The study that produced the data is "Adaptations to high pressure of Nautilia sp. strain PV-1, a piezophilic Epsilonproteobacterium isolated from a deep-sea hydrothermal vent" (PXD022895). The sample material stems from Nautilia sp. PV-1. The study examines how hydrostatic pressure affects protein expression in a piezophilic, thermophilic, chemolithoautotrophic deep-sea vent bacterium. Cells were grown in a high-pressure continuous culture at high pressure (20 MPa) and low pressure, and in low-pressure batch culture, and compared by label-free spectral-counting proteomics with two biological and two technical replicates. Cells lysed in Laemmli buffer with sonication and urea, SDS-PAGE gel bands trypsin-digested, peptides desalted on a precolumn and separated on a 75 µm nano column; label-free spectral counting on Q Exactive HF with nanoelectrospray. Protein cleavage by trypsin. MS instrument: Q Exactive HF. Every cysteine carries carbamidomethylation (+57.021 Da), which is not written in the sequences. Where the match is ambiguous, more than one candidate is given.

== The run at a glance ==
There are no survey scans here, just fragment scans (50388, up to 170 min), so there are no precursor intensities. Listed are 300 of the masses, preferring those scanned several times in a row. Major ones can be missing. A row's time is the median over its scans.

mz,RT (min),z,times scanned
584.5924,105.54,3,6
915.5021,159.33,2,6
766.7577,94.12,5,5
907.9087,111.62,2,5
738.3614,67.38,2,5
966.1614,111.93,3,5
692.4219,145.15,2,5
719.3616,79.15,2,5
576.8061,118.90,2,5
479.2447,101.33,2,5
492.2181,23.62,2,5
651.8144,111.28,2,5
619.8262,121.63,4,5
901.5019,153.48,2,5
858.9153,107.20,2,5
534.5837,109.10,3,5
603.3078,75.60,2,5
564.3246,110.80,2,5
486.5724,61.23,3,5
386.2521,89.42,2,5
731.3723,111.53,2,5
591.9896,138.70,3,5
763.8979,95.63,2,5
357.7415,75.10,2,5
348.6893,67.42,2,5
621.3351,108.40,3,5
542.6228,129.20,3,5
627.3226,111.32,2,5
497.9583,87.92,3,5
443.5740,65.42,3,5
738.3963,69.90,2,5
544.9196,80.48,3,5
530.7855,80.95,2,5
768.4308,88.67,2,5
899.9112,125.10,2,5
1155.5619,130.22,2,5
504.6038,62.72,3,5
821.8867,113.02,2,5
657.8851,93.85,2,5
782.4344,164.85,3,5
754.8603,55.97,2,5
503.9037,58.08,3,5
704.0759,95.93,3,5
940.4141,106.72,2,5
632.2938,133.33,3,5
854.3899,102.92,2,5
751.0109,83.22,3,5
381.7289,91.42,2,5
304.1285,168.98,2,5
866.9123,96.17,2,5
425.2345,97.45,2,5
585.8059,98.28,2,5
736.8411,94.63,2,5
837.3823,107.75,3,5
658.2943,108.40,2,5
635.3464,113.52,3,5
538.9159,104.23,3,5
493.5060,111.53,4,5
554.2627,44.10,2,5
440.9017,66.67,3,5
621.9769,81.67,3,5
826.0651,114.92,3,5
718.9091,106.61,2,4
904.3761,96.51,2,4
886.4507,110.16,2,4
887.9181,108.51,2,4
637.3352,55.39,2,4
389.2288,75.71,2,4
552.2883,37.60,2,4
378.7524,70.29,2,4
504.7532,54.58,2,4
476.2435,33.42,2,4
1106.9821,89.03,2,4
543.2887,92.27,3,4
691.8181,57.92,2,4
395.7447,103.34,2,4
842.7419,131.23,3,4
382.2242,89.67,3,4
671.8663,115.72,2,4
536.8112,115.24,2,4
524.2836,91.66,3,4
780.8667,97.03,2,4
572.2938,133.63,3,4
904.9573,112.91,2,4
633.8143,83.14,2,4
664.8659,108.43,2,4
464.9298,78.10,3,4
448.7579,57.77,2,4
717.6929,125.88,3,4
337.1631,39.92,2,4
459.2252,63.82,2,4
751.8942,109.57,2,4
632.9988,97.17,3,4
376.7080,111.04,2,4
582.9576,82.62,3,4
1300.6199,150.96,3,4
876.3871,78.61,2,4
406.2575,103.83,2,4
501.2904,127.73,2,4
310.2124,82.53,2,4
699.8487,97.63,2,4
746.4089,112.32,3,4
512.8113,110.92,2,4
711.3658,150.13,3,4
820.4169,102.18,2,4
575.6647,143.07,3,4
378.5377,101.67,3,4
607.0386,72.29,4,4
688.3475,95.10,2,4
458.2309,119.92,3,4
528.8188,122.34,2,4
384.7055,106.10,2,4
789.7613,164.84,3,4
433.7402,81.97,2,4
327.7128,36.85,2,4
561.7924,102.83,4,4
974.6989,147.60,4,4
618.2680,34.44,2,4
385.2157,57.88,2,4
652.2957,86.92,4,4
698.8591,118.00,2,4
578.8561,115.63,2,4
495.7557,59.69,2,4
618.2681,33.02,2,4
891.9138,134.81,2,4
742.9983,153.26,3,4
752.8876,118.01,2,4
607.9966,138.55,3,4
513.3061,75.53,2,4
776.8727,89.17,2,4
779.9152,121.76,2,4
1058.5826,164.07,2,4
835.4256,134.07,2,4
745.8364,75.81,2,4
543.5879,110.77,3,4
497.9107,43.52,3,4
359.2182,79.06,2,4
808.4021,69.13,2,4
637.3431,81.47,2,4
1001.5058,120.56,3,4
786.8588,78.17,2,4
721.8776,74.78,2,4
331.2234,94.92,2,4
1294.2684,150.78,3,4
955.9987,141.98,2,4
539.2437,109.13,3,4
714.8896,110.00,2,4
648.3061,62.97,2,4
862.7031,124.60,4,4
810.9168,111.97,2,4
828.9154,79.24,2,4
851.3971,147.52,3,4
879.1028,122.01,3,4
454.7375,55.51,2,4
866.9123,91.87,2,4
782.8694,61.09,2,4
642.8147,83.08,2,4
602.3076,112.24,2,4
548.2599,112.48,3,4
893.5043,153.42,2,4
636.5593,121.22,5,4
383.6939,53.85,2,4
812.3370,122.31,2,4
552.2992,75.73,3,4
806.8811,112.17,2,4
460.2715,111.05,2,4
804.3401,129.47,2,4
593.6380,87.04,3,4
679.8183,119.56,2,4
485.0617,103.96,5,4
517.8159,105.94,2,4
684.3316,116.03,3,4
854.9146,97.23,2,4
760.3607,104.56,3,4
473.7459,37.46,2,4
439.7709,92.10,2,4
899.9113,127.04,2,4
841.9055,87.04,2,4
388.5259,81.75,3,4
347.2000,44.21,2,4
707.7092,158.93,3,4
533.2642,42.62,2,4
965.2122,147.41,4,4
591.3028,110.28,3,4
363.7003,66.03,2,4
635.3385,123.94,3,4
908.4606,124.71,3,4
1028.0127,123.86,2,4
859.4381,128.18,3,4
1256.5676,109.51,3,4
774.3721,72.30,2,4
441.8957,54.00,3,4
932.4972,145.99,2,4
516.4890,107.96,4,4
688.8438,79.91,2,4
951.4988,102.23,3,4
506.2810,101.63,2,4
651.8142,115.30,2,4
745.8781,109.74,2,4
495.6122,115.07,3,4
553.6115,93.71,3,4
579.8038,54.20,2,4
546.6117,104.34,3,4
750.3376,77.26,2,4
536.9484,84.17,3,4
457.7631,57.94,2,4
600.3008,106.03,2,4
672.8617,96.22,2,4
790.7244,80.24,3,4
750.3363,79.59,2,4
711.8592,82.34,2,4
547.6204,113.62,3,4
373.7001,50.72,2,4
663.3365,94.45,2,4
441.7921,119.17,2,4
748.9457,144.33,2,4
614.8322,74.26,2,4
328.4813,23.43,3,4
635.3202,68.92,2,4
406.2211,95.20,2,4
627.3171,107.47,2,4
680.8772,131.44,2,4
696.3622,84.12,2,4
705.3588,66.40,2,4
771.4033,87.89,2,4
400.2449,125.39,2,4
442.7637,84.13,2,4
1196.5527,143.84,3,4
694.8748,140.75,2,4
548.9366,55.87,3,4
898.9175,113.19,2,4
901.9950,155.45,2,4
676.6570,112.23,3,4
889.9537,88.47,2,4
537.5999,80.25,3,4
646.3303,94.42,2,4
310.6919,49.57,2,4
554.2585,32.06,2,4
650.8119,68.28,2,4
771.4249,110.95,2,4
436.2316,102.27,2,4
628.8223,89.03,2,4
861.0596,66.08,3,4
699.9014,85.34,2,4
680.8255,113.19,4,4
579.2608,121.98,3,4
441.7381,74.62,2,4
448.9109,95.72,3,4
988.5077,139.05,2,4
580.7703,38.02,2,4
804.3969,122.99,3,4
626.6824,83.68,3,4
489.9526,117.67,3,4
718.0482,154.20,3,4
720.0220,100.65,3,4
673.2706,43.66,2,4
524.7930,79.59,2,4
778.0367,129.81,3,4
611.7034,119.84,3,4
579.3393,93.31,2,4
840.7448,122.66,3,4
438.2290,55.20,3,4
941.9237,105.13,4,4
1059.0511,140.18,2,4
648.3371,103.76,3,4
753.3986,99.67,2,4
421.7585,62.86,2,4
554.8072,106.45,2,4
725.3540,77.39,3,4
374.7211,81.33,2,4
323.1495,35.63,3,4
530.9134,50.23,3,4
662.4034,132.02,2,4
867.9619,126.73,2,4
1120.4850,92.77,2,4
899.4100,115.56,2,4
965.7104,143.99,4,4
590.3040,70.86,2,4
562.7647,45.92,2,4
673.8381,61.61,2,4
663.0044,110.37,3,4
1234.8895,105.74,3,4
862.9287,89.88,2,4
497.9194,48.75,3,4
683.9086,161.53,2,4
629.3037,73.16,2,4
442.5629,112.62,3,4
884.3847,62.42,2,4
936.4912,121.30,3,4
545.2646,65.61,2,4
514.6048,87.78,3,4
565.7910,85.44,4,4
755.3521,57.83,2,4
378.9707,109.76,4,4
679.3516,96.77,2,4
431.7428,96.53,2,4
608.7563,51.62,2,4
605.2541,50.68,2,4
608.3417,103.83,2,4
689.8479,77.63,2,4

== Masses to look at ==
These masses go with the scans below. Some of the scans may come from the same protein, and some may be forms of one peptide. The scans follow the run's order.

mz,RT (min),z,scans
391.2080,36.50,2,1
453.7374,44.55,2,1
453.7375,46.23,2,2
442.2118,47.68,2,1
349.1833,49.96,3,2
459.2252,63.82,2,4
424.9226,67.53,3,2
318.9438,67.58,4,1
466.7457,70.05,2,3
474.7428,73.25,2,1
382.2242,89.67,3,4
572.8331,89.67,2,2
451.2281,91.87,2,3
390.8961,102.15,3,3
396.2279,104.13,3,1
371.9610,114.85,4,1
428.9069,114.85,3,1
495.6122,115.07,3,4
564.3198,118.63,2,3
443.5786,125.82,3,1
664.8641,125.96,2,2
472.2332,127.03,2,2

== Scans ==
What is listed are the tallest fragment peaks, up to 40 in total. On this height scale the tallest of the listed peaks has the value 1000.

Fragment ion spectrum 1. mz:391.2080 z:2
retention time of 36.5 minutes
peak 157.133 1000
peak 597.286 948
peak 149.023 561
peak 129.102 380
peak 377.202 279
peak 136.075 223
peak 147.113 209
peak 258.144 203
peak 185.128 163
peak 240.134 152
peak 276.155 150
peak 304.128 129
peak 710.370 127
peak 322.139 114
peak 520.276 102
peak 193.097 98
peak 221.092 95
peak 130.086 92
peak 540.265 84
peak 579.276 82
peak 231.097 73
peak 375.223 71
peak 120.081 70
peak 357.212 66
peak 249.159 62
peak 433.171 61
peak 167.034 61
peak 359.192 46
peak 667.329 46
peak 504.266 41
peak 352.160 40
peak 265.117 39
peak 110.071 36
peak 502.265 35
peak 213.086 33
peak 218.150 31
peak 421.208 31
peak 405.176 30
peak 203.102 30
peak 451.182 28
Best candidate: ALGYTEK, very strong, 99%
From: ATP-citrate synthase (ATP-citrate (Pro-S-)-lyase) (NAMH_0714, B9L917, Nautilia profundicola)
Interpreted peaks: a2 (157.13) | y5 (597.29) | y1-H2O (129.10) | y3 (377.20) | imm(Y) (136.08) | y1 (147.11) | y2-H2O (258.14) | b2 (185.13) | y2 (276.16) | int(GYT-H2O) (304.13) | y6 (710.37) | int(GYT) (322.14) | int(GY-CO) (193.10) | int(GY) (221.09) | y1-NH3 (130.09) | y4 (540.27) | y5-H2O (579.28) | int(TE) (231.10) | y3-H2O (359.19) | int(YT) (265.12) | int(TE-H2O) (213.09) | int(TE-CO) (203.10) | int(GYTE) (451.18)

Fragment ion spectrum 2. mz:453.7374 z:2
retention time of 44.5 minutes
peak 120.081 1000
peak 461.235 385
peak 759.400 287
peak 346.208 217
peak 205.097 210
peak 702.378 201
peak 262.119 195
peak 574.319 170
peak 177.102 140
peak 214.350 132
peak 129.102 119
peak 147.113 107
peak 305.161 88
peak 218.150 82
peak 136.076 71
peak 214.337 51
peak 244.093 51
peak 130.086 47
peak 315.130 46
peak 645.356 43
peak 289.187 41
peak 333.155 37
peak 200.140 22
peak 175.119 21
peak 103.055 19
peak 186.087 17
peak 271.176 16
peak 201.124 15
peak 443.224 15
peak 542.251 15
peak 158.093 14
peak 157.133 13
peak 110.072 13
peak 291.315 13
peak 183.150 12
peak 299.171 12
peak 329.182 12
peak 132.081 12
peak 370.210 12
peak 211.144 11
Best candidate: FGGAIDGAAK, very strong, 99%
From: ATP-citrate synthase (ATP-citrate (Pro-S-)-lyase) (NAMH_0714, B9L917, Nautilia profundicola)
Interpreted peaks: imm(F) (120.08) | y5 (461.24) | y9 (759.40) | y4 (346.21) | b2 (205.10) | y8 (702.38) | b3 (262.12) | y6 (574.32) | a2 (177.10) | y1-H2O (129.10) | y1 (147.11) | a4 (305.16) | y2 (218.15) | int(DGA) (244.09) | y1-NH3 (130.09) | int(DGAA) (315.13) | y7 (645.36) | y3 (289.19) | b4 (333.16) | y2-H2O (200.14) | int(GGA) (186.09) | y3-H2O (271.18) | y2-NH3 (201.12) | y5-H2O (443.22) | int(GGAI) (299.17) | y4-NH3 (329.18)

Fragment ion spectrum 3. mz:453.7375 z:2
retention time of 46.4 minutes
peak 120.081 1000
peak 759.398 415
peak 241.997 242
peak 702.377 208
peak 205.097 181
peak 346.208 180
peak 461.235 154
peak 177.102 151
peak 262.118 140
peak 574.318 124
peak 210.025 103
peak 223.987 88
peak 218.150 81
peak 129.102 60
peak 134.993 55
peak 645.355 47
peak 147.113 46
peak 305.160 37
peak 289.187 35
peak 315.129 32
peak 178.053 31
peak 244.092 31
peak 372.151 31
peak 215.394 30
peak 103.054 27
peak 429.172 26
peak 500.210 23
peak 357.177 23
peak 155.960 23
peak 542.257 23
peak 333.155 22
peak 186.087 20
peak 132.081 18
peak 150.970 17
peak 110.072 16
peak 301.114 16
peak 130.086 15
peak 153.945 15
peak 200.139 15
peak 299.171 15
Same precursor as scan 2, but 2 min later. The peaks in common include that scan's y2, y3, y4, y5, y6, y7, y8 and y9.
Best candidate: FGGAIDGAAK, very strong, 99%
From: ATP-citrate synthase (ATP-citrate (Pro-S-)-lyase) (NAMH_0714, B9L917, Nautilia profundicola)
Interpreted peaks: imm(F) (120.08) | y9 (759.40) | y8 (702.38) | b2 (205.10) | y4 (346.21) | y5 (461.24) | a2 (177.10) | b3 (262.12) | y6 (574.32) | y2 (218.15) | y1-H2O (129.10) | y7 (645.36) | y1 (147.11) | a4 (305.16) | y3 (289.19) | int(DGAA) (315.13) | int(DGA) (244.09) | int(GAID) (357.18) | b4 (333.16) | int(GGA) (186.09) | y1-NH3 (130.09) | y2-H2O (200.14) | int(GGAI) (299.17)

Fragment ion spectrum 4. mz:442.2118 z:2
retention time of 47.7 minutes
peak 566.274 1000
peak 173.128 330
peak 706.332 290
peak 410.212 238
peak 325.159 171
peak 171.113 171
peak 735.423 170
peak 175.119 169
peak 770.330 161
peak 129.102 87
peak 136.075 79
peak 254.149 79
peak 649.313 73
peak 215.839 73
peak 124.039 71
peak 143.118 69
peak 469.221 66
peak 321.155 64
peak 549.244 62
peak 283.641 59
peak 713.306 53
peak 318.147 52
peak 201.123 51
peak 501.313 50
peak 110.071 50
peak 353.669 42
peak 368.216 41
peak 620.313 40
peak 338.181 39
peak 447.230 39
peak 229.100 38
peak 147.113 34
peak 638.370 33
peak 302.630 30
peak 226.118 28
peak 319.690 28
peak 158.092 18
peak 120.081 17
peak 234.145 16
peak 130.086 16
Best candidate: LGM(ox)PMYR, very strong, 99%
From: ATP-citrate synthase (ATP-citrate (Pro-S-)-lyase) (NAMH_0714, B9L917, Nautilia profundicola)
Interpreted peaks: y4 (566.27) | y6-CH4SO (706.33) | prec-CH4SO 2+ (410.21) | b2 (171.11) | y1 (175.12) | y6 (770.33) | imm(Y) (136.08) | b3-CH4SO (254.15) | y5-CH4SO (649.31) | a2 (143.12) | y3 (469.22) | y2-NH3 (321.16) | y4-NH3 (549.24) | y4 2+ (283.64) | y5 (713.31) | b3 (318.15) | y2 (338.18) | int(PM) (229.10) | y1-NH3 (158.09)

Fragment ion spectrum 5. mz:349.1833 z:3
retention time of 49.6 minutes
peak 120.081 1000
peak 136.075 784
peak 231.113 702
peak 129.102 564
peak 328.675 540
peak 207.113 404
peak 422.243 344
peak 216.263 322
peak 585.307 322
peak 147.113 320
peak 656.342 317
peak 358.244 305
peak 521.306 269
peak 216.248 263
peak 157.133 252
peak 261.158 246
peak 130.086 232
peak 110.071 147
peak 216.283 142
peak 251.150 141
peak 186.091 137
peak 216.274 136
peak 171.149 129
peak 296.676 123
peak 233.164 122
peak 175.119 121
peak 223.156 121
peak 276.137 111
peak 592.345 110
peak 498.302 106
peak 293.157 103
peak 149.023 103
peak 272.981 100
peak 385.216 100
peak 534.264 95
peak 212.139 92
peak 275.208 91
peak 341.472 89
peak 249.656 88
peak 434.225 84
Best candidate: EFLAYM(ox)KK, strong, 90%
From: ATP-citrate synthase (ATP-citrate (Pro-S-)-lyase) (NAMH_0714, B9L917, Nautilia profundicola)
Interpreted peaks: imm(F) (120.08) | imm(Y) (136.08) | y1-H2O (129.10) | y5 2+ (328.68) | y3 (422.24) | y4 (585.31) | y1 (147.11) | y5 (656.34) | y3-CH4SO (358.24) | y4-CH4SO (521.31) | y4-CH4SO 2+ (261.16) | y1-NH3 (130.09) | y5-CH4SO 2+ (296.68) | int(M(ox)K) (276.14) | y5-CH4SO (592.35) | y4 2+ (293.16) | y6 2+ (385.22) | y2 (275.21)

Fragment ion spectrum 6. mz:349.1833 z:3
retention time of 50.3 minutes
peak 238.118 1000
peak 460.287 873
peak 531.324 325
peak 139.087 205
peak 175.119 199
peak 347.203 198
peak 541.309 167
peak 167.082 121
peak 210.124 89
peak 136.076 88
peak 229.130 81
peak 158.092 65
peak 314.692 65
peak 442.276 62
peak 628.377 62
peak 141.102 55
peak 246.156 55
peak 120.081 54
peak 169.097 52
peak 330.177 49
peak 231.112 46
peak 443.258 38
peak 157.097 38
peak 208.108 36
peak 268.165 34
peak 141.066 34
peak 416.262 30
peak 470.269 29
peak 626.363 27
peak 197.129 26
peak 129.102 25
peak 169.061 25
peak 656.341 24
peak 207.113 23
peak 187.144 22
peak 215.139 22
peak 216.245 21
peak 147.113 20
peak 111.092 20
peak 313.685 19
Best candidate: unidentified

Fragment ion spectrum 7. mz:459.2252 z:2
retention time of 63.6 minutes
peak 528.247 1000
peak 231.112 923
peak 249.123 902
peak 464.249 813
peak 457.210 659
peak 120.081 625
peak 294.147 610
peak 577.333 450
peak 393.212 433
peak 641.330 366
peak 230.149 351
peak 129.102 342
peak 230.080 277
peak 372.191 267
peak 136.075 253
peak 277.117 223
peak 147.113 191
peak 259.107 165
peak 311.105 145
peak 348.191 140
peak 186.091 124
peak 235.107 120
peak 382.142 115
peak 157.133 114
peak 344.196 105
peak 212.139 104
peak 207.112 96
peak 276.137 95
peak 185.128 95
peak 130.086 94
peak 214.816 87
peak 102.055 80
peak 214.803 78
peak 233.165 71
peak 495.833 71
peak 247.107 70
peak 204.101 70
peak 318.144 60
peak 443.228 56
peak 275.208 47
Compared with scan 5, this peptide measures about 128.09 Da lighter. The peaks in common include scan 5's y1. Shifted by that mass: scan 5's y3 to 294.15 (y2 here), y4 to 457.21 (y3 here), y5 to 528.25 (y4 here).
Best candidate: EFLAYM(ox)K, very strong, 99%
From: ATP-citrate synthase (ATP-citrate (Pro-S-)-lyase) (NAMH_0714, B9L917, Nautilia profundicola)
Interpreted peaks: y4 (528.25) | a2 (249.12) | y4-CH4SO (464.25) | y3 (457.21) | imm(F) (120.08) | y2 (294.15) | y5-CH4SO (577.33) | y3-CH4SO (393.21) | y5 (641.33) | y2-CH4SO (230.15) | y1-H2O (129.10) | b3-H2O (372.19) | imm(Y) (136.08) | b2 (277.12) | y1 (147.11) | b2-H2O (259.11) | int(YM(ox)) (311.11) | int(LAY) (348.19) | int(AY) (235.11) | int(AYM(ox)) (382.14) | int(LA-CO) (157.13) | int(AY-CO) (207.11) | y2-H2O (276.14) | int(LA) (185.13) | y1-NH3 (130.09) | a1 (102.06) | b4-H2O (443.23)

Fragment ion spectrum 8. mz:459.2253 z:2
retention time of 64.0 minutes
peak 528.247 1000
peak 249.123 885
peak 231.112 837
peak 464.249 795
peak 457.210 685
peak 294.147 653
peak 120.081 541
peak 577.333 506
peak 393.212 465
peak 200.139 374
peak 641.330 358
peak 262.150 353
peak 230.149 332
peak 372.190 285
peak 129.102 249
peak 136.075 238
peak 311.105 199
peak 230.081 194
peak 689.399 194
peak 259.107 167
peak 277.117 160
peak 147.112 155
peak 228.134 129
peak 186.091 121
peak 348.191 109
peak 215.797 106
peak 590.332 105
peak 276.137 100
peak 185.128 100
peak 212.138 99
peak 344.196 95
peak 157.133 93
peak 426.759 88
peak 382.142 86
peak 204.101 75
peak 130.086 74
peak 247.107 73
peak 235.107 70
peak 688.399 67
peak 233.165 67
The same precursor as scan 7 and at about the same time. Recurring here: scan 7's b2, y1, y2, y3, y4 and y5.
Best candidate: EFLAYM(ox)K, very strong, 99%
From: ATP-citrate synthase (ATP-citrate (Pro-S-)-lyase) (NAMH_0714, B9L917, Nautilia profundicola)
Interpreted peaks: y4 (528.25) | a2 (249.12) | y4-CH4SO (464.25) | y3 (457.21) | y2 (294.15) | imm(F) (120.08) | y5-CH4SO (577.33) | y3-CH4SO (393.21) | y5 (641.33) | y2-CH4SO (230.15) | b3-H2O (372.19) | y1-H2O (129.10) | imm(Y) (136.08) | int(YM(ox)) (311.11) | b2-H2O (259.11) | b2 (277.12) | y1 (147.11) | int(LAY) (348.19) | y2-H2O (276.14) | int(LA) (185.13) | int(LA-CO) (157.13) | int(AYM(ox)) (382.14) | y1-NH3 (130.09) | int(AY) (235.11)

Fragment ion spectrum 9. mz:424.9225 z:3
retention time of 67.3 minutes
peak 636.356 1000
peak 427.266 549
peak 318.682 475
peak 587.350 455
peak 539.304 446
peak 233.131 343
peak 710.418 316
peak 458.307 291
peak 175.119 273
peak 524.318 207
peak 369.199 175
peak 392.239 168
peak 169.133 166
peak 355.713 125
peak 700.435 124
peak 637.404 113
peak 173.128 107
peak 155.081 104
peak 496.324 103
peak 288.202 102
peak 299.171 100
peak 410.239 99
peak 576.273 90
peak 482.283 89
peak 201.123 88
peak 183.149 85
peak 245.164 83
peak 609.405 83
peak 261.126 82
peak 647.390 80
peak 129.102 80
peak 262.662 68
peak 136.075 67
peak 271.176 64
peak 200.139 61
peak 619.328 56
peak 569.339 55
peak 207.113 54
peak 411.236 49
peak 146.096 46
Best candidate: KQGIPIPGIGHR, very strong, 99%
From: ATP-citrate synthase (ATP-citrate (Pro-S-)-lyase) (NAMH_0714, B9L917, Nautilia profundicola)
Interpreted peaks: y6 (636.36) | b4 (427.27) | y6 2+ (318.68) | y5 (539.30) | y4-NH3 2+ (233.13) | y1 (175.12) | b5 (524.32) | y3 (369.20) | b6 (637.40) | int(PG) (155.08) | a5 (496.32) | int(QGI) (299.17) | b4-NH3 (410.24) | y4 (482.28) | a6 (609.41) | b5 2+ (262.66) | y6-NH3 (619.33)

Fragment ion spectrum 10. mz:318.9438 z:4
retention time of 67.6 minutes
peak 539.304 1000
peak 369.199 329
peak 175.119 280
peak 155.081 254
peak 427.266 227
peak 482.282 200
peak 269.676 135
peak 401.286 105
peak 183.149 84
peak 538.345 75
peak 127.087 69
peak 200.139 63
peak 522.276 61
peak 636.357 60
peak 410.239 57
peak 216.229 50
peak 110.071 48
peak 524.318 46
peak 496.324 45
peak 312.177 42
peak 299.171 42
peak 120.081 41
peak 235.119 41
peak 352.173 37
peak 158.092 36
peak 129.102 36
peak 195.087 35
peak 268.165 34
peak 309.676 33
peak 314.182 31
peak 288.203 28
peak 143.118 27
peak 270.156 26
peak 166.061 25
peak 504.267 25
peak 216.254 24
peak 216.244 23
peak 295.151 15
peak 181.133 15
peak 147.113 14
Same neutral mass as scan 9, in a different charge state and at about the same time. Recurring here: that scan's b4, b5, y1, y3, y4, y5 and y6.
Best candidate: KQGIPIPGIGHR, very strong, 99%
From: ATP-citrate synthase (ATP-citrate (Pro-S-)-lyase) (NAMH_0714, B9L917, Nautilia profundicola)
Interpreted peaks: y5 (539.30) | y3 (369.20) | y1 (175.12) | int(PG) (155.08) | b4 (427.27) | y4 (482.28) | int(PG-CO) (127.09) | y5-NH3 (522.28) | y6 (636.36) | b4-NH3 (410.24) | imm(H) (110.07) | b5 (524.32) | a5 (496.32) | y2 (312.18) | int(QGI) (299.17) | b2-H2O 2+ (120.08) | y3-NH3 (352.17) | y1-NH3 (158.09) | int(GH) (195.09) | int(GIP) (268.17) | b3 (314.18) | y5 2+ (270.16) | y2-NH3 (295.15)

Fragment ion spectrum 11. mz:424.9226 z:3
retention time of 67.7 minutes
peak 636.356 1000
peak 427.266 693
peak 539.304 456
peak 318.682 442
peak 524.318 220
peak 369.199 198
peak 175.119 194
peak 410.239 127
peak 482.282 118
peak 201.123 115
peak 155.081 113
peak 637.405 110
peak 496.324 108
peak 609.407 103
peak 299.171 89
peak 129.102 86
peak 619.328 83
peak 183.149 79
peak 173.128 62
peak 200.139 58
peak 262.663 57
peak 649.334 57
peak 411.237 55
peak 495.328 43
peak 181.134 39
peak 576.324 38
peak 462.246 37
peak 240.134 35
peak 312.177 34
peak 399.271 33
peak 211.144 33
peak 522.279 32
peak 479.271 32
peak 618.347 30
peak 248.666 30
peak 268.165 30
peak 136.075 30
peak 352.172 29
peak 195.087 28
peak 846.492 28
Same neutral mass as scan 10, in a different charge state and at about the same time. Shared peaks include scan 10's b4, b5, y1, y2, y3, y4, y5 and y6.
Best candidate: KQGIPIPGIGHR, very strong, 99%
From: ATP-citrate synthase (ATP-citrate (Pro-S-)-lyase) (NAMH_0714, B9L917, Nautilia profundicola)
Interpreted peaks: y6 (636.36) | b4 (427.27) | y5 (539.30) | y6 2+ (318.68) | b5 (524.32) | y3 (369.20) | y1 (175.12) | b4-NH3 (410.24) | y4 (482.28) | int(PG) (155.08) | b6 (637.41) | a5 (496.32) | a6 (609.41) | int(QGI) (299.17) | y6-NH3 (619.33) | int(IP-CO) (183.15) | b5 2+ (262.66) | int(PGIGH) (462.25) | b2-NH3 (240.13) | y2 (312.18) | a4 (399.27) | int(IP) (211.14) | y5-NH3 (522.28) | int(GIP) (268.17) | y3-NH3 (352.17) | int(GH) (195.09) | y8 (846.49)

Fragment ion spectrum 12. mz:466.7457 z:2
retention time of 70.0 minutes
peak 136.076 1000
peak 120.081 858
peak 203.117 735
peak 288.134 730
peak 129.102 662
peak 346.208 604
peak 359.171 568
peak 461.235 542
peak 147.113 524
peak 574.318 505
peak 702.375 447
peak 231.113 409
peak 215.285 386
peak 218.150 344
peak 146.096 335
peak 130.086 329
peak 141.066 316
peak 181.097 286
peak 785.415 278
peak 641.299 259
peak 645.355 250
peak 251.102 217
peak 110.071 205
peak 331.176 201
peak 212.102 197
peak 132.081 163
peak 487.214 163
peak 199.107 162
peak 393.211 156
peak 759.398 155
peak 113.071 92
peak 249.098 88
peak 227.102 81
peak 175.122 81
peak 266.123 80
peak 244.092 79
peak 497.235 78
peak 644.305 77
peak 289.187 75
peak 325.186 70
Compared with scan 3, this peptide measures about 26.02 Da heavier. Shared peaks include that scan's y2, y3, y4, y5, y6, y7, y8 and y9. Moved by the same mass: that scan's b2 to 231.11, b3 to 288.13, b4 to 359.17.
Best candidate: (+26)-FGGAIDGAAK, strong, 90%
From: ATP-citrate synthase (ATP-citrate (Pro-S-)-lyase) (NAMH_0714, B9L917, Nautilia profundicola)
Interpreted peaks: imm(F) (120.08) | a2 (203.12) | b3 (288.13) | y1-H2O (129.10) | y4 (346.21) | b4 (359.17) | y5 (461.24) | y1 (147.11) | y6 (574.32) | y8 (702.38) | b2 (231.11) | y2 (218.15) | a1 (146.10) | y1-NH3 (130.09) | y7 (645.36) | a4 (331.18) | y9 (759.40) | int(DGA) (244.09) | b7 (644.31) | y3 (289.19)

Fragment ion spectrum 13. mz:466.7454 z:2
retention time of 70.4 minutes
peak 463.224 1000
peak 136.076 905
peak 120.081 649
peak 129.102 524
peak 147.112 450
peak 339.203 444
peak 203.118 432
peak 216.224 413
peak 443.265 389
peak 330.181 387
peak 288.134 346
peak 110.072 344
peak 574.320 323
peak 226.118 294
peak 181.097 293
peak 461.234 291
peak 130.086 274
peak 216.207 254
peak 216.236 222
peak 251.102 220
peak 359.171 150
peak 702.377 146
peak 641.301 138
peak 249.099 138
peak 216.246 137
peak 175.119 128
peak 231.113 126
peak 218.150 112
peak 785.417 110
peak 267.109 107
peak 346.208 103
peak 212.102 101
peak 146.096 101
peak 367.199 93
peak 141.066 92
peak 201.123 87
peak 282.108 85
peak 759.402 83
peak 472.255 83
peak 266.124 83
Same precursor as scan 12 and at about the same time. Shared peaks include scan 12's b4, y1, y2, y4, y5, y6, y8 and y9.
Best candidate: (+26)-FGGAIDGAAK, strong, 85%
From: ATP-citrate synthase (ATP-citrate (Pro-S-)-lyase) (NAMH_0714, B9L917, Nautilia profundicola)
Interpreted peaks: imm(F) (120.08) | y1-H2O (129.10) | y1 (147.11) | a2 (203.12) | b3 (288.13) | y6 (574.32) | y5 (461.23) | y1-NH3 (130.09) | b4 (359.17) | y8 (702.38) | b2 (231.11) | y2 (218.15) | y4 (346.21) | a1 (146.10) | y2-NH3 (201.12) | y9 (759.40) | b5 (472.26)

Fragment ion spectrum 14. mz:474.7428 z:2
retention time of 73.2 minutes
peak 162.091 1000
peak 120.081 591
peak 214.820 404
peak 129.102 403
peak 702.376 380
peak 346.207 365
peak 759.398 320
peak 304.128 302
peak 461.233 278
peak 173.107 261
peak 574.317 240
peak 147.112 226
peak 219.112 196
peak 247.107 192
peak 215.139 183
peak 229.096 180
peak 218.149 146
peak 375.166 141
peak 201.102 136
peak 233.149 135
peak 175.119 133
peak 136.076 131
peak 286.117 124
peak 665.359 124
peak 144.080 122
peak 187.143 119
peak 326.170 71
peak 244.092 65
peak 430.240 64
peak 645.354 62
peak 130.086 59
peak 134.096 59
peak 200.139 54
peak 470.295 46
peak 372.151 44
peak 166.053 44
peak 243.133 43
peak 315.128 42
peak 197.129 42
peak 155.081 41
Relative to scan 3, the neutral mass is about 42.01 Da heavier. Shared peaks include that scan's y1, y2, y4, y5, y6, y7, y8 and y9. Shifted by that mass: scan 3's b2 to 247.11, b3 to 304.13, b4 to 375.17.
Best candidate: (ac)-FGGAIDGAAK, strong, 85%
From: ATP-citrate synthase (ATP-citrate (Pro-S-)-lyase) (NAMH_0714, B9L917, Nautilia profundicola)
Interpreted peaks: a1 (162.09) | imm(F) (120.08) | y1-H2O (129.10) | y8 (702.38) | y4 (346.21) | y9 (759.40) | b3 (304.13) | y5 (461.23) | y6 (574.32) | y1 (147.11) | a2 (219.11) | b2 (247.11) | b2-H2O (229.10) | y2 (218.15) | b4 (375.17) | b3-H2O (286.12) | int(DGA) (244.09) | y7 (645.35) | y1-NH3 (130.09) | y2-H2O (200.14) | int(DGAA) (315.13)

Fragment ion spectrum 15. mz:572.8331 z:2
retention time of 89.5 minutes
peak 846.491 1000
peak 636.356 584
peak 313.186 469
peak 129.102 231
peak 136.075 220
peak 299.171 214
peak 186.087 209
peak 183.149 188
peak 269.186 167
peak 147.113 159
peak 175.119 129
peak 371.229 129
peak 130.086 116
Compared with scan 9, the neutral mass is about 128.09 Da lighter. Recurring here: scan 9's y1 and y6. Moved by the same mass: scan 9's b4 to 299.17 (b3 here).
Best candidate: QGIPIPGIGHR, strong, 90%
From: ATP-citrate synthase (ATP-citrate (Pro-S-)-lyase) (NAMH_0714, B9L917, Nautilia profundicola)
Interpreted peaks: y8 (846.49) | y6 (636.36) | b3 (299.17) | b2 (186.09) | y1 (175.12)

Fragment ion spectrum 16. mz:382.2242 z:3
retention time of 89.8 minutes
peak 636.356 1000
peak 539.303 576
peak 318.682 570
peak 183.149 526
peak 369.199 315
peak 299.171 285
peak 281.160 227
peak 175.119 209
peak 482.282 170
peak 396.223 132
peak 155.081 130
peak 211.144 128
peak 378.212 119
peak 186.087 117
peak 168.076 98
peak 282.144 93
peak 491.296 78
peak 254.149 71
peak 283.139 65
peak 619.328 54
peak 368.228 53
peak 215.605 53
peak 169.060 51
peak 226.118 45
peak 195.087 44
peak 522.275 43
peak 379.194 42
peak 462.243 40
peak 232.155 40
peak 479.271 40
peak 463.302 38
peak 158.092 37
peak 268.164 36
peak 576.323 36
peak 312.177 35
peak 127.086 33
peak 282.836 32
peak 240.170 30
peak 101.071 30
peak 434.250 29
Same neutral mass as scan 15, at another charge and at about the same time. The peaks in common include that scan's b2, b3, y1 and y6.
Best candidate: QGIPIPGIGHR, very strong, 99%
From: ATP-citrate synthase (ATP-citrate (Pro-S-)-lyase) (NAMH_0714, B9L917, Nautilia profundicola)
Interpreted peaks: y6 (636.36) | y5 (539.30) | y6 2+ (318.68) | int(IP-CO) (183.15) | y3 (369.20) | b3 (299.17) | b3-H2O (281.16) | y1 (175.12) | y4 (482.28) | b4 (396.22) | int(PG) (155.08) | int(IP) (211.14) | b4-H2O (378.21) | b2 (186.09) | b2-H2O (168.08) | b3-NH3 (282.14) | b5-H2O (491.30) | y6-NH3 (619.33) | a4 (368.23) | b2-NH3 (169.06) | int(GH) (195.09) | y5-NH3 (522.28) | b4-NH3 (379.19) | int(PGIGH) (462.24) | a2 (158.09) | int(GIP) (268.16) | y2 (312.18) | int(PG-CO) (127.09) | y8 3+ (282.84) | a1 (101.07)

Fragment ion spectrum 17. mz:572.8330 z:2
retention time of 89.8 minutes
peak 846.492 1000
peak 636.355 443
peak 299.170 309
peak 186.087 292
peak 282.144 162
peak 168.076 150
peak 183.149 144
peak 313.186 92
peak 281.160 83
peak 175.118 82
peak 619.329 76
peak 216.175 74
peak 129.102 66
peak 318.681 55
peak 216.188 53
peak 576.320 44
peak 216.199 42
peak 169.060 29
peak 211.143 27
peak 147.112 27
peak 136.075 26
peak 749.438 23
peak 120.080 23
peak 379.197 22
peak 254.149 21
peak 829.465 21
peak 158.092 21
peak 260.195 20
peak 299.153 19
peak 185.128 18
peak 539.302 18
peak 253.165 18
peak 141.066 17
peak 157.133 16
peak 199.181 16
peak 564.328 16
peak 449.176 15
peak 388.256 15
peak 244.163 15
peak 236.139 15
The same precursor as scan 15 and at about the same time. Shared peaks include that scan's b2, b3, y1, y6 and y8.
Best candidate: QGIPIPGIGHR, very strong, 99%
From: ATP-citrate synthase (ATP-citrate (Pro-S-)-lyase) (NAMH_0714, B9L917, Nautilia profundicola)
Interpreted peaks: y8 (846.49) | y6 (636.36) | b3 (299.17) | b2 (186.09) | b3-NH3 (282.14) | b2-H2O (168.08) | int(IP-CO) (183.15) | b3-H2O (281.16) | y1 (175.12) | y6-NH3 (619.33) | y6 2+ (318.68) | b2-NH3 (169.06) | int(IP) (211.14) | y7 (749.44) | b4-NH3 (379.20) | y8-NH3 (829.47) | a2 (158.09) | y5 (539.30)

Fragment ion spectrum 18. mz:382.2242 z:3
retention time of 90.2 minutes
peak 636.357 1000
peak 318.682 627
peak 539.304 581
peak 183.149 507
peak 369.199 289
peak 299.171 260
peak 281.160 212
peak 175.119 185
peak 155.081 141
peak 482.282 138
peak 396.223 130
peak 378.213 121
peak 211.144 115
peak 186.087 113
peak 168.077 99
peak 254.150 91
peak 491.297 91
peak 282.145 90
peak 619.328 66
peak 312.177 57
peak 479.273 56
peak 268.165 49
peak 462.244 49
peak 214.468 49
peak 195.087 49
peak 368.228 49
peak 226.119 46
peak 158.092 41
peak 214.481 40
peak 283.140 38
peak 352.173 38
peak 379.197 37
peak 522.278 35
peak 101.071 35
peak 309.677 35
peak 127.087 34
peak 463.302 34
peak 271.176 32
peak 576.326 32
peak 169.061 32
Same precursor as scan 16 and at about the same time. The peaks in common include that scan's b4, y1, y2, y3, y4, y5, y6 and y6 2+.
Best candidate: QGIPIPGIGHR, very strong, 99%
From: ATP-citrate synthase (ATP-citrate (Pro-S-)-lyase) (NAMH_0714, B9L917, Nautilia profundicola)
Interpreted peaks: y6 (636.36) | y6 2+ (318.68) | y5 (539.30) | int(IP-CO) (183.15) | y3 (369.20) | b3 (299.17) | b3-H2O (281.16) | y1 (175.12) | int(PG) (155.08) | y4 (482.28) | b4 (396.22) | b4-H2O (378.21) | int(IP) (211.14) | b2 (186.09) | b2-H2O (168.08) | b5-H2O (491.30) | b3-NH3 (282.15) | y6-NH3 (619.33) | y2 (312.18) | int(GIP) (268.17) | int(PGIGH) (462.24) | int(GH) (195.09) | a4 (368.23) | a2 (158.09) | y3-NH3 (352.17) | b4-NH3 (379.20) | y5-NH3 (522.28) | a1 (101.07) | int(PG-CO) (127.09) | a3 (271.18) | b2-NH3 (169.06)

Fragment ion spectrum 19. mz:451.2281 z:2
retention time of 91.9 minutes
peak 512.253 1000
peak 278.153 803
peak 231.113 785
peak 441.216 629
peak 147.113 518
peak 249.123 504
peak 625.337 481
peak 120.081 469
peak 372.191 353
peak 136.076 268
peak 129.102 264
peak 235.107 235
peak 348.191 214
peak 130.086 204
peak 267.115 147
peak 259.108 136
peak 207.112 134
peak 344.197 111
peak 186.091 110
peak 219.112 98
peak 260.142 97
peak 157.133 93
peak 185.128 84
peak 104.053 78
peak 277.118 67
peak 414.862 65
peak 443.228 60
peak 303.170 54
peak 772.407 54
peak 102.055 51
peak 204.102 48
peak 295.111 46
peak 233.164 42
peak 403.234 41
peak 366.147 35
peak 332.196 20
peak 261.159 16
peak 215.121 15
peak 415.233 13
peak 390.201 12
Compared with scan 7, the neutral mass is about 15.99 Da lighter. Recurring here: that scan's b2 and y1. Moved by the same mass: that scan's y2 to 278.15, y3 to 441.22, y4 to 512.25, y5 to 625.34.
Best candidate: EFLAYMK, very strong, 99%
From: ATP-citrate synthase (ATP-citrate (Pro-S-)-lyase) (NAMH_0714, B9L917, Nautilia profundicola)
Interpreted peaks: y4 (512.25) | y2 (278.15) | y3 (441.22) | y1 (147.11) | a2 (249.12) | y5 (625.34) | imm(F) (120.08) | b3-H2O (372.19) | imm(Y) (136.08) | y1-H2O (129.10) | int(AY) (235.11) | int(LAY) (348.19) | y1-NH3 (130.09) | int(YM-CO) (267.12) | b2-H2O (259.11) | int(AY-CO) (207.11) | y2-H2O (260.14) | int(LA-CO) (157.13) | int(LA) (185.13) | imm(M) (104.05) | b2 (277.12) | b4-H2O (443.23) | y6 (772.41) | a1 (102.06) | int(YM) (295.11) | int(FL-CO) (233.16) | int(AYM) (366.15) | int(FLA) (332.20) | int(FL) (261.16) | b3 (390.20)

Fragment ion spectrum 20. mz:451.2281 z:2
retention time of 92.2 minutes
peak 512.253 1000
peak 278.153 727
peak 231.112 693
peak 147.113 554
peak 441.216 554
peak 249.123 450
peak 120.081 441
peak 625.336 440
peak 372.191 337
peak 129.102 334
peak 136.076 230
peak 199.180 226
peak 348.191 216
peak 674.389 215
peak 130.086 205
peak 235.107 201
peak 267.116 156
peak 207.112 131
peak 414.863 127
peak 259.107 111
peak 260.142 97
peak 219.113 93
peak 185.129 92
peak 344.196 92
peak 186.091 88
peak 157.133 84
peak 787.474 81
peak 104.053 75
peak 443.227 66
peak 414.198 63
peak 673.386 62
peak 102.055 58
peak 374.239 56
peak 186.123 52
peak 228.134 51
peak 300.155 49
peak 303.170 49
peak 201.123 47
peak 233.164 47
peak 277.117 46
Same precursor as scan 19 and at about the same time. Shared peaks include scan 19's b2, y1, y2, y3, y4 and y5.
Best candidate: EFLAYMK, very strong, 99%
From: ATP-citrate synthase (ATP-citrate (Pro-S-)-lyase) (NAMH_0714, B9L917, Nautilia profundicola)
Interpreted peaks: y4 (512.25) | y2 (278.15) | y1 (147.11) | y3 (441.22) | a2 (249.12) | imm(F) (120.08) | y5 (625.34) | b3-H2O (372.19) | y1-H2O (129.10) | imm(Y) (136.08) | int(LAY) (348.19) | y1-NH3 (130.09) | int(AY) (235.11) | int(AY-CO) (207.11) | b2-H2O (259.11) | y2-H2O (260.14) | int(LA) (185.13) | int(LA-CO) (157.13) | imm(M) (104.05) | b4-H2O (443.23) | a1 (102.06) | b2 (277.12)

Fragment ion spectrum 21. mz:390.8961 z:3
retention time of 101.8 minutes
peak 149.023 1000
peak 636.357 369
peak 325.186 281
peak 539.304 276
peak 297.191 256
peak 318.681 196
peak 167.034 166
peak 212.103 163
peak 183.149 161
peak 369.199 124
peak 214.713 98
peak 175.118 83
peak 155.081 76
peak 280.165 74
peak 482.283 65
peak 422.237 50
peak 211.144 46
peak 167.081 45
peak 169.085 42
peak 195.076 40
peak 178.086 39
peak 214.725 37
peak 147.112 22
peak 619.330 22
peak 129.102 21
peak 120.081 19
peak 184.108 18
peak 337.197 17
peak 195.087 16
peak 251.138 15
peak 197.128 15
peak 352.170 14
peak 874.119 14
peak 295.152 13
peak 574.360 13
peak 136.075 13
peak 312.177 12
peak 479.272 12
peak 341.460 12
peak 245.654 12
Compared with scan 15, the neutral mass is about 26.01 Da heavier. The peaks in common include scan 15's y1 and y6. Shifted by that mass: scan 15's b2 to 212.10, b3 to 325.19.
Best candidate: (+26)-QGIPIPGIGHR, strong, 90%
From: ATP-citrate synthase (ATP-citrate (Pro-S-)-lyase) (NAMH_0714, B9L917, Nautilia profundicola)
Interpreted peaks: y6 (636.36) | b3 (325.19) | y5 (539.30) | a3 (297.19) | y6 2+ (318.68) | b2 (212.10) | int(IP-CO) (183.15) | y3 (369.20) | y1 (175.12) | b1 (155.08) | y4 (482.28) | b4 (422.24) | int(IP) (211.14) | b2-NH3 (195.08) | y6-NH3 (619.33) | a2 (184.11) | int(GH) (195.09) | y3-NH3 (352.17) | y2-NH3 (295.15) | y2 (312.18)

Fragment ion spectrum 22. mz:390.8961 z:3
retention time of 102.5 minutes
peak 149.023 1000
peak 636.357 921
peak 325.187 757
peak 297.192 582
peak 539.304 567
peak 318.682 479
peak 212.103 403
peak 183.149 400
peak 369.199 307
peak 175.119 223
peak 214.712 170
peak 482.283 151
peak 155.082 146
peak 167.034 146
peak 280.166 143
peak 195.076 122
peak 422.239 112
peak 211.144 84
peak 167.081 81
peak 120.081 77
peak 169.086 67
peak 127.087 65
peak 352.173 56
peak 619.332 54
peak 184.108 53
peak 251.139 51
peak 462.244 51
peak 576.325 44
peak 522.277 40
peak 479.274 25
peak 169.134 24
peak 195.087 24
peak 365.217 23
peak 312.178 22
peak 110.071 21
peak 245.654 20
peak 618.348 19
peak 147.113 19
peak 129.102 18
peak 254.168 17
The same precursor as scan 21. Shared peaks include that scan's b4, y1, y2, y3, y4, y5, y6 and y6 2+.
Best candidate: (+26)-QGIPIPGIGHR, strong, 90%
From: ATP-citrate synthase (ATP-citrate (Pro-S-)-lyase) (NAMH_0714, B9L917, Nautilia profundicola)
Interpreted peaks: y6 (636.36) | b3 (325.19) | a3 (297.19) | y5 (539.30) | y6 2+ (318.68) | b2 (212.10) | int(IP-CO) (183.15) | y3 (369.20) | y1 (175.12) | y4 (482.28) | b1 (155.08) | b2-NH3 (195.08) | b4 (422.24) | int(IP) (211.14) | a1 (127.09) | y3-NH3 (352.17) | y6-NH3 (619.33) | a2 (184.11) | int(PGIGH) (462.24) | y5-NH3 (522.28) | int(GH) (195.09) | int(PIPG) (365.22) | y2 (312.18) | imm(H) (110.07)

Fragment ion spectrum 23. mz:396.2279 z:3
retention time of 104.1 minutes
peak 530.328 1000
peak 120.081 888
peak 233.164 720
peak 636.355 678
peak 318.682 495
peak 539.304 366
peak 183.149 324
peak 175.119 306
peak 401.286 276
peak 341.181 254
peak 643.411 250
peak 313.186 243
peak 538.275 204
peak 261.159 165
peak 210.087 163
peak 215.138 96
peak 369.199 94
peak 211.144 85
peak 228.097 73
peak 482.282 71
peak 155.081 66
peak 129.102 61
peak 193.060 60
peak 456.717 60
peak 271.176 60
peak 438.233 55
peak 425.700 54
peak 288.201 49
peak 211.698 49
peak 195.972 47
Against scan 15, this peptide measures about 42.01 Da heavier. The peaks in common include scan 15's y1 and y6. Shifted by that mass: that scan's b2 to 228.10, b3 to 341.18.
Best candidate: (ac)-QGIPIPGIGHR, strong, 90%
From: ATP-citrate synthase (ATP-citrate (Pro-S-)-lyase) (NAMH_0714, B9L917, Nautilia profundicola)
Interpreted peaks: y6 (636.36) | y6 2+ (318.68) | y5 (539.30) | y1 (175.12) | b3 (341.18) | a3 (313.19) | b2-H2O (210.09) | y3 (369.20) | b2 (228.10) | y4 (482.28) | b4 (438.23)

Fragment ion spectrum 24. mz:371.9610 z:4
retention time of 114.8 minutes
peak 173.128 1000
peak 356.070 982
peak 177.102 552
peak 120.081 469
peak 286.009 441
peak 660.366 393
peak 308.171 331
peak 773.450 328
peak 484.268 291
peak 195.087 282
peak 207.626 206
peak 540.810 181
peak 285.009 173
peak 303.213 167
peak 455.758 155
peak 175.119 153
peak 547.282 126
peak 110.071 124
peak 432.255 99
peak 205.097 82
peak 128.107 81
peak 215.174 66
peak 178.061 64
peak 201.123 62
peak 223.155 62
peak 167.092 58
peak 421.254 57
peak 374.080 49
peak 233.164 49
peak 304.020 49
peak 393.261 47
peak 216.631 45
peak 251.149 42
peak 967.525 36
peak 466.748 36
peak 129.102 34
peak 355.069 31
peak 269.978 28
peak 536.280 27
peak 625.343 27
Best candidate: SIGFIGHILDEKR, very strong, 99%
From: ATP-citrate synthase (ATP-citrate (Pro-S-)-lyase) (NAMH_0714, B9L917, Nautilia profundicola)
Interpreted peaks: a2 (173.13) | int(GF-CO) (177.10) | imm(F) (120.08) | y5 (660.37) | int(IGH) (308.17) | y6 (773.45) | y8 2+ (484.27) | int(GH) (195.09) | y3-H2O 2+ (207.63) | y9 2+ (540.81) | y2 (303.21) | y7 2+ (455.76) | y1 (175.12) | y4 (547.28) | imm(H) (110.07) | y3 (432.26) | int(GF) (205.10) | b2 (201.12) | int(HI-CO) (223.16) | int(GH-CO) (167.09) | int(IGHI) (421.25) | y3 2+ (216.63) | int(HI) (251.15) | y8 (967.53)

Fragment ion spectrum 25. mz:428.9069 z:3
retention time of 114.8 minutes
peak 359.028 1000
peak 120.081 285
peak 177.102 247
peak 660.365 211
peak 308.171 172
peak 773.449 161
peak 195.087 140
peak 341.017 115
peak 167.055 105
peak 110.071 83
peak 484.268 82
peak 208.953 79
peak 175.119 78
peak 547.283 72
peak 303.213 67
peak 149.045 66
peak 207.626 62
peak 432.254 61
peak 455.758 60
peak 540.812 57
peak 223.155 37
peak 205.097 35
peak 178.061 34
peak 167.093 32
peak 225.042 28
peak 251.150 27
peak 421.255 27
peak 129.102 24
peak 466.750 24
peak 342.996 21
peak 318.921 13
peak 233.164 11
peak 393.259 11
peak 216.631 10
Compared with scan 24, the neutral mass is about 200.12 Da lighter. Recurring here: scan 24's y3, y3 2+, y4, y5, y6, y7 2+, y8 2+ and y9 2+.
Best candidate: GFIGHILDEKR, very strong, 99%
From: ATP-citrate synthase (ATP-citrate (Pro-S-)-lyase) (NAMH_0714, B9L917, Nautilia profundicola)
Interpreted peaks: imm(F) (120.08) | a2 (177.10) | y5 (660.37) | int(IGH) (308.17) | y6 (773.45) | int(GH) (195.09) | imm(H) (110.07) | y8 2+ (484.27) | y1 (175.12) | y4 (547.28) | y2 (303.21) | y3-H2O 2+ (207.63) | y3 (432.25) | y7 2+ (455.76) | y9 2+ (540.81) | int(HI-CO) (223.16) | b2 (205.10) | int(GH-CO) (167.09) | int(HI) (251.15) | int(IGHI) (421.26) | y3 2+ (216.63)

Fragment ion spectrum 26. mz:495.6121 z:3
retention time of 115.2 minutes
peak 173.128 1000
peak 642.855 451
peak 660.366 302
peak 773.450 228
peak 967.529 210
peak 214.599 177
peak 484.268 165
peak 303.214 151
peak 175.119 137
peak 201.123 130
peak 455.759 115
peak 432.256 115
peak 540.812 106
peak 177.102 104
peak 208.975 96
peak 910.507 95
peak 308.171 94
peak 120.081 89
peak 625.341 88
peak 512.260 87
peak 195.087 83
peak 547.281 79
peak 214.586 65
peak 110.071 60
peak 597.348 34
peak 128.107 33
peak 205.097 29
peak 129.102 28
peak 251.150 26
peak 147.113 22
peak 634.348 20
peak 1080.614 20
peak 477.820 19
The same neutral mass as scan 24, at another charge and at about the same time. The peaks in common include scan 24's y3, y4, y5, y6, y7 2+, y8, y8 2+ and y9 2+.
Best candidate: SIGFIGHILDEKR, very strong, 99%
From: ATP-citrate synthase (ATP-citrate (Pro-S-)-lyase) (NAMH_0714, B9L917, Nautilia profundicola)
Interpreted peaks: a2 (173.13) | y11 2+ (642.86) | y5 (660.37) | y6 (773.45) | y8 (967.53) | y8 2+ (484.27) | y2 (303.21) | y1 (175.12) | b2 (201.12) | y7 2+ (455.76) | y3 (432.26) | y9 2+ (540.81) | int(GF-CO) (177.10) | y7 (910.51) | int(IGH) (308.17) | imm(F) (120.08) | int(GH) (195.09) | y4 (547.28) | imm(H) (110.07) | int(GF) (205.10) | int(HI) (251.15) | y11-NH3 2+ (634.35) | y9 (1080.61)

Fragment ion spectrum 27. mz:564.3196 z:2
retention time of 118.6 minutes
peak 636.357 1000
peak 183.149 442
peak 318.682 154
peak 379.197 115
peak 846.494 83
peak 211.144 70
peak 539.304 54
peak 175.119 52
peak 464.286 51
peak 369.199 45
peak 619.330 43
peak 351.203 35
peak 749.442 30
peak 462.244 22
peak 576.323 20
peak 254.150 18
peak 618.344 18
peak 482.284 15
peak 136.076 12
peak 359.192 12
Relative to scan 16, the neutral mass is about 17.03 Da lighter. Shared peaks include scan 16's y1, y3, y4, y5, y6 and y6 2+. Moved by the same mass: scan 16's b4 to 379.20.
Best candidate: (pyro)-QGIPIPGIGHR, very strong, 99%
From: ATP-citrate synthase (ATP-citrate (Pro-S-)-lyase) (NAMH_0714, B9L917, Nautilia profundicola)
Interpreted peaks: y6 (636.36) | int(IP-CO) (183.15) | y6 2+ (318.68) | b4 (379.20) | y8 (846.49) | int(IP) (211.14) | y5 (539.30) | y1 (175.12) | y3 (369.20) | y6-NH3 (619.33) | a4 (351.20) | y7 (749.44) | int(PGIGH) (462.24) | a3 (254.15) | y4 (482.28)

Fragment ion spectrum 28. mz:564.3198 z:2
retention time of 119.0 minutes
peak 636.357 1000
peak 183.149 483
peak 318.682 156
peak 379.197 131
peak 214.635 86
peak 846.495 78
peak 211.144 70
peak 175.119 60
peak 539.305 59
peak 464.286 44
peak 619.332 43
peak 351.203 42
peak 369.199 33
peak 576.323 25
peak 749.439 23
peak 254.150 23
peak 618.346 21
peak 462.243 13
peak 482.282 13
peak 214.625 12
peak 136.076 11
The same precursor as scan 27 and at about the same time. The peaks in common include that scan's y1, y3, y4, y5, y6, y6 2+, y7 and y8.
Best candidate: (pyro)-QGIPIPGIGHR, very strong, 99%
From: ATP-citrate synthase (ATP-citrate (Pro-S-)-lyase) (NAMH_0714, B9L917, Nautilia profundicola)
Interpreted peaks: y6 (636.36) | int(IP-CO) (183.15) | y6 2+ (318.68) | b4 (379.20) | y8 (846.50) | int(IP) (211.14) | y1 (175.12) | y5 (539.31) | y6-NH3 (619.33) | a4 (351.20) | y3 (369.20) | y7 (749.44) | a3 (254.15) | int(PGIGH) (462.24) | y4 (482.28)

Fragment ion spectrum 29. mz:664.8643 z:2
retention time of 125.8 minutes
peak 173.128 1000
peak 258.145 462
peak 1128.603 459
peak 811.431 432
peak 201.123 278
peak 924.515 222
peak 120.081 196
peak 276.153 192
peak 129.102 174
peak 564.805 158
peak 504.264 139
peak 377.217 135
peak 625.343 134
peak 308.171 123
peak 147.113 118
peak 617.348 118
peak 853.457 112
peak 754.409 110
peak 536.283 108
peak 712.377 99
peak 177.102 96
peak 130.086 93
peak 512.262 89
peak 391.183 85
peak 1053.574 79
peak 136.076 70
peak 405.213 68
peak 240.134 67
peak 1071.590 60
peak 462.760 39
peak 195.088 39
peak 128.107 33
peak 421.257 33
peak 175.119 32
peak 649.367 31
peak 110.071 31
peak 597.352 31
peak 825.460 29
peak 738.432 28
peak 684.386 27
Compared with scan 26, the neutral mass is about 156.10 Da lighter. The peaks in common include that scan's b2. Shifted by that mass: scan 26's y2 to 147.11 (y1 here), y3 to 276.15 (y2 here), y4 to 391.18 (y3 here), y5 to 504.26 (y4 here), y6 to 617.35 (y5 here).
Best candidate: SIGFIGHILDEK, very strong, 99%
From: ATP-citrate synthase (ATP-citrate (Pro-S-)-lyase) (NAMH_0714, B9L917, Nautilia profundicola)
Interpreted peaks: a2 (173.13) | b3 (258.15) | y10 (1128.60) | y7 (811.43) | b2 (201.12) | y8 (924.52) | imm(F) (120.08) | y2 (276.15) | y1-H2O (129.10) | y10 2+ (564.81) | y4 (504.26) | a4 (377.22) | int(IGH) (308.17) | y1 (147.11) | y5 (617.35) | y6 (754.41) | b7 (712.38) | y1-NH3 (130.09) | y3 (391.18) | b10 (1053.57) | b4 (405.21) | b3-H2O (240.13) | y9 (1071.59) | y8 2+ (462.76) | int(GH) (195.09) | int(IGHI) (421.26) | imm(H) (110.07) | b8 (825.46) | a7 (684.39)

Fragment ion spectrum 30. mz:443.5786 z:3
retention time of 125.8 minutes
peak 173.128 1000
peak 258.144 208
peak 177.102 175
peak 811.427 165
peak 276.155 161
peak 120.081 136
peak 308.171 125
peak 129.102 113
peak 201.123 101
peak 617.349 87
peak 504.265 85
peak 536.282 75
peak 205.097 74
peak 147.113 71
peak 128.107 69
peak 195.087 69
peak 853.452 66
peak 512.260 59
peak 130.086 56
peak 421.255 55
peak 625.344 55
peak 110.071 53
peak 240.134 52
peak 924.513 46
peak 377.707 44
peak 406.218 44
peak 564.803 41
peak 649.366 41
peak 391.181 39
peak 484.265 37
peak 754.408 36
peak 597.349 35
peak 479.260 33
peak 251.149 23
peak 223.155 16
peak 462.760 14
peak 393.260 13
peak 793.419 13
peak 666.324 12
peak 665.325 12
The same neutral mass as scan 29, at another charge and at about the same time. The peaks in common include that scan's y3, y4, y5, y6, y7, y8, y8 2+ and y10 2+.
Best candidate: SIGFIGHILDEK, very strong, 99%
From: ATP-citrate synthase (ATP-citrate (Pro-S-)-lyase) (NAMH_0714, B9L917, Nautilia profundicola)
Interpreted peaks: a2 (173.13) | b3 (258.14) | int(GF-CO) (177.10) | y7 (811.43) | y2 (276.16) | imm(F) (120.08) | int(IGH) (308.17) | y1-H2O (129.10) | b2 (201.12) | y5 (617.35) | y4 (504.27) | int(GF) (205.10) | y1 (147.11) | int(GH) (195.09) | y1-NH3 (130.09) | int(IGHI) (421.26) | imm(H) (110.07) | b3-H2O (240.13) | y8 (924.51) | y6 2+ (377.71) | y7 2+ (406.22) | y10 2+ (564.80) | y3 (391.18) | y6 (754.41) | int(HILD) (479.26) | int(HI) (251.15) | int(HI-CO) (223.16) | y8 2+ (462.76) | y7-H2O (793.42)

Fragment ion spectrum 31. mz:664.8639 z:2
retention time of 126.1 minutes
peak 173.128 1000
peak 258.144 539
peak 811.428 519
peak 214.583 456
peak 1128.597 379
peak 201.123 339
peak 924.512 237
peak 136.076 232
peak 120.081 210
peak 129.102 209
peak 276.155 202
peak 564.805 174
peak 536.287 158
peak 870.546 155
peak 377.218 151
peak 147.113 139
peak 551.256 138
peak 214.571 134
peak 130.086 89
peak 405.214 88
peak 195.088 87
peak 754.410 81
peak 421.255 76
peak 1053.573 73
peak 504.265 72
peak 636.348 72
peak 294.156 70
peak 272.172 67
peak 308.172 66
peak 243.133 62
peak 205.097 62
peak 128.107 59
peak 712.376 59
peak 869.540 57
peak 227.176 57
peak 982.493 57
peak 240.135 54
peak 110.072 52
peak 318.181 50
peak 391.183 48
The same neutral mass as scan 30, in a different charge state and at about the same time. The peaks in common include that scan's y1, y2, y3, y4, y6, y7, y8 and y10 2+.
Best candidate: SIGFIGHILDEK, very strong, 99%
From: ATP-citrate synthase (ATP-citrate (Pro-S-)-lyase) (NAMH_0714, B9L917, Nautilia profundicola)
Interpreted peaks: a2 (173.13) | b3 (258.14) | y7 (811.43) | y10 (1128.60) | b2 (201.12) | y8 (924.51) | imm(F) (120.08) | y1-H2O (129.10) | y2 (276.16) | y10 2+ (564.81) | a4 (377.22) | y1 (147.11) | y1-NH3 (130.09) | b4 (405.21) | int(GH) (195.09) | y6 (754.41) | int(IGHI) (421.26) | b10 (1053.57) | y4 (504.27) | int(IGH) (308.17) | int(GF) (205.10) | b7 (712.38) | int(IL) (227.18) | b3-H2O (240.14) | imm(H) (110.07) | int(IGF) (318.18) | y3 (391.18)

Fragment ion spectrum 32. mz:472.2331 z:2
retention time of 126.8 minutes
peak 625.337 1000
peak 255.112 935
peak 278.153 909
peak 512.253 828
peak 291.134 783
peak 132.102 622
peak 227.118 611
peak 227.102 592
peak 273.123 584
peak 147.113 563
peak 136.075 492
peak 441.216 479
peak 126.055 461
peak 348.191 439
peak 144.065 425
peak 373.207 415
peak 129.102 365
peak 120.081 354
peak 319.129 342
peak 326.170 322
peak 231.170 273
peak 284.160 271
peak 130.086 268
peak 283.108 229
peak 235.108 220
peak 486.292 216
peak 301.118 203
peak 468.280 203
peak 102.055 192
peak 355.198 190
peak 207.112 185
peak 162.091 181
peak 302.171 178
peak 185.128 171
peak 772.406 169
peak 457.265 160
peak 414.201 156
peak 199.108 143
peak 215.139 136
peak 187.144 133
Against scan 19, this peptide measures about 42.01 Da heavier. The peaks in common include that scan's y1, y2, y3, y4, y5 and y6. Shifted by that mass: scan 19's b2 to 319.13.
Best candidate: (ac)-EFLAYMK, moderate, 80%
From: ATP-citrate synthase (ATP-citrate (Pro-S-)-lyase) (NAMH_0714, B9L917, Nautilia profundicola), if the peptide is right
Interpreted peaks: y5 (625.34) | y2 (278.15) | y4 (512.25) | a2 (291.13) | y1 (147.11) | imm(Y) (136.08) | y3 (441.22) | int(LAY) (348.19) | a1 (144.07) | y1-H2O (129.10) | imm(F) (120.08) | b2 (319.13) | y1-NH3 (130.09) | int(AY) (235.11) | b2-H2O (301.12) | imm(E) (102.06) | int(AY-CO) (207.11) | int(LA) (185.13) | y6 (772.41) | b3-H2O (414.20)

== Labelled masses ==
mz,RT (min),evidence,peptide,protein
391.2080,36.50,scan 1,ALGYTEK,ATP-citrate synthase (ATP-citrate (Pro-S-)-lyase) (B9L917)
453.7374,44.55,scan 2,FGGAIDGAAK,ATP-citrate synthase (ATP-citrate (Pro-S-)-lyase) (B9L917)
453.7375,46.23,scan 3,FGGAIDGAAK,ATP-citrate synthase (ATP-citrate (Pro-S-)-lyase) (B9L917)
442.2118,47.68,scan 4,LGM(ox)PMYR,ATP-citrate synthase (ATP-citrate (Pro-S-)-lyase) (B9L917)
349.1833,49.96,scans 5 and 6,EFLAYM(ox)KK,ATP-citrate synthase (ATP-citrate (Pro-S-)-lyase) (B9L917)
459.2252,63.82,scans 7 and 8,EFLAYM(ox)K,ATP-citrate synthase (ATP-citrate (Pro-S-)-lyase) (B9L917)
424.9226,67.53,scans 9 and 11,KQGIPIPGIGHR,ATP-citrate synthase (ATP-citrate (Pro-S-)-lyase) (B9L917)
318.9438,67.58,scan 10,KQGIPIPGIGHR,ATP-citrate synthase (ATP-citrate (Pro-S-)-lyase) (B9L917)
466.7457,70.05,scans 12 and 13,(+26)-FGGAIDGAAK,ATP-citrate synthase (ATP-citrate (Pro-S-)-lyase) (B9L917)
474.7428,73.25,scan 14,(ac)-FGGAIDGAAK,ATP-citrate synthase (ATP-citrate (Pro-S-)-lyase) (B9L917)
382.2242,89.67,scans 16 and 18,QGIPIPGIGHR,ATP-citrate synthase (ATP-citrate (Pro-S-)-lyase) (B9L917)
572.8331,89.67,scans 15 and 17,QGIPIPGIGHR,ATP-citrate synthase (ATP-citrate (Pro-S-)-lyase) (B9L917)
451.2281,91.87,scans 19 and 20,EFLAYMK,ATP-citrate synthase (ATP-citrate (Pro-S-)-lyase) (B9L917)
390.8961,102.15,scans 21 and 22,(+26)-QGIPIPGIGHR,ATP-citrate synthase (ATP-citrate (Pro-S-)-lyase) (B9L917)
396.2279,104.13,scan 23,(ac)-QGIPIPGIGHR,ATP-citrate synthase (ATP-citrate (Pro-S-)-lyase) (B9L917)
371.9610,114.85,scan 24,SIGFIGHILDEKR,ATP-citrate synthase (ATP-citrate (Pro-S-)-lyase) (B9L917)
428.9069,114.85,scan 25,GFIGHILDEKR,ATP-citrate synthase (ATP-citrate (Pro-S-)-lyase) (B9L917)
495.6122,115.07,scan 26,SIGFIGHILDEKR,ATP-citrate synthase (ATP-citrate (Pro-S-)-lyase) (B9L917)
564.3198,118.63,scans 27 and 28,(pyro)-QGIPIPGIGHR,ATP-citrate synthase (ATP-citrate (Pro-S-)-lyase) (B9L917)
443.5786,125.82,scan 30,SIGFIGHILDEK,ATP-citrate synthase (ATP-citrate (Pro-S-)-lyase) (B9L917)
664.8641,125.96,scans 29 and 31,SIGFIGHILDEK,ATP-citrate synthase (ATP-citrate (Pro-S-)-lyase) (B9L917)
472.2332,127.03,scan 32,(ac)-EFLAYMK (uncertain),"ATP-citrate synthase (ATP-citrate (Pro-S-)-lyase) (B9L917), if the peptide is right"

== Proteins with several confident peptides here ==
- Scans 1, 2, 3, 4, 5, 7, 8, 9, 10, 11, 12, 13, 14, 15, 16, 17, 18, 19, 20, 21, 22, 23, 24, 25, 26, 27, 28, 29, 30 and 31: 10 peptides of ATP-citrate synthase (ATP-citrate (Pro-S-)-lyase) (NAMH_0714, B9L917, Nautilia profundicola). These scans cover residues 450-459, 473-491, 554-560 and 580-599 of its 615 residues. Scan 32 may belong here too.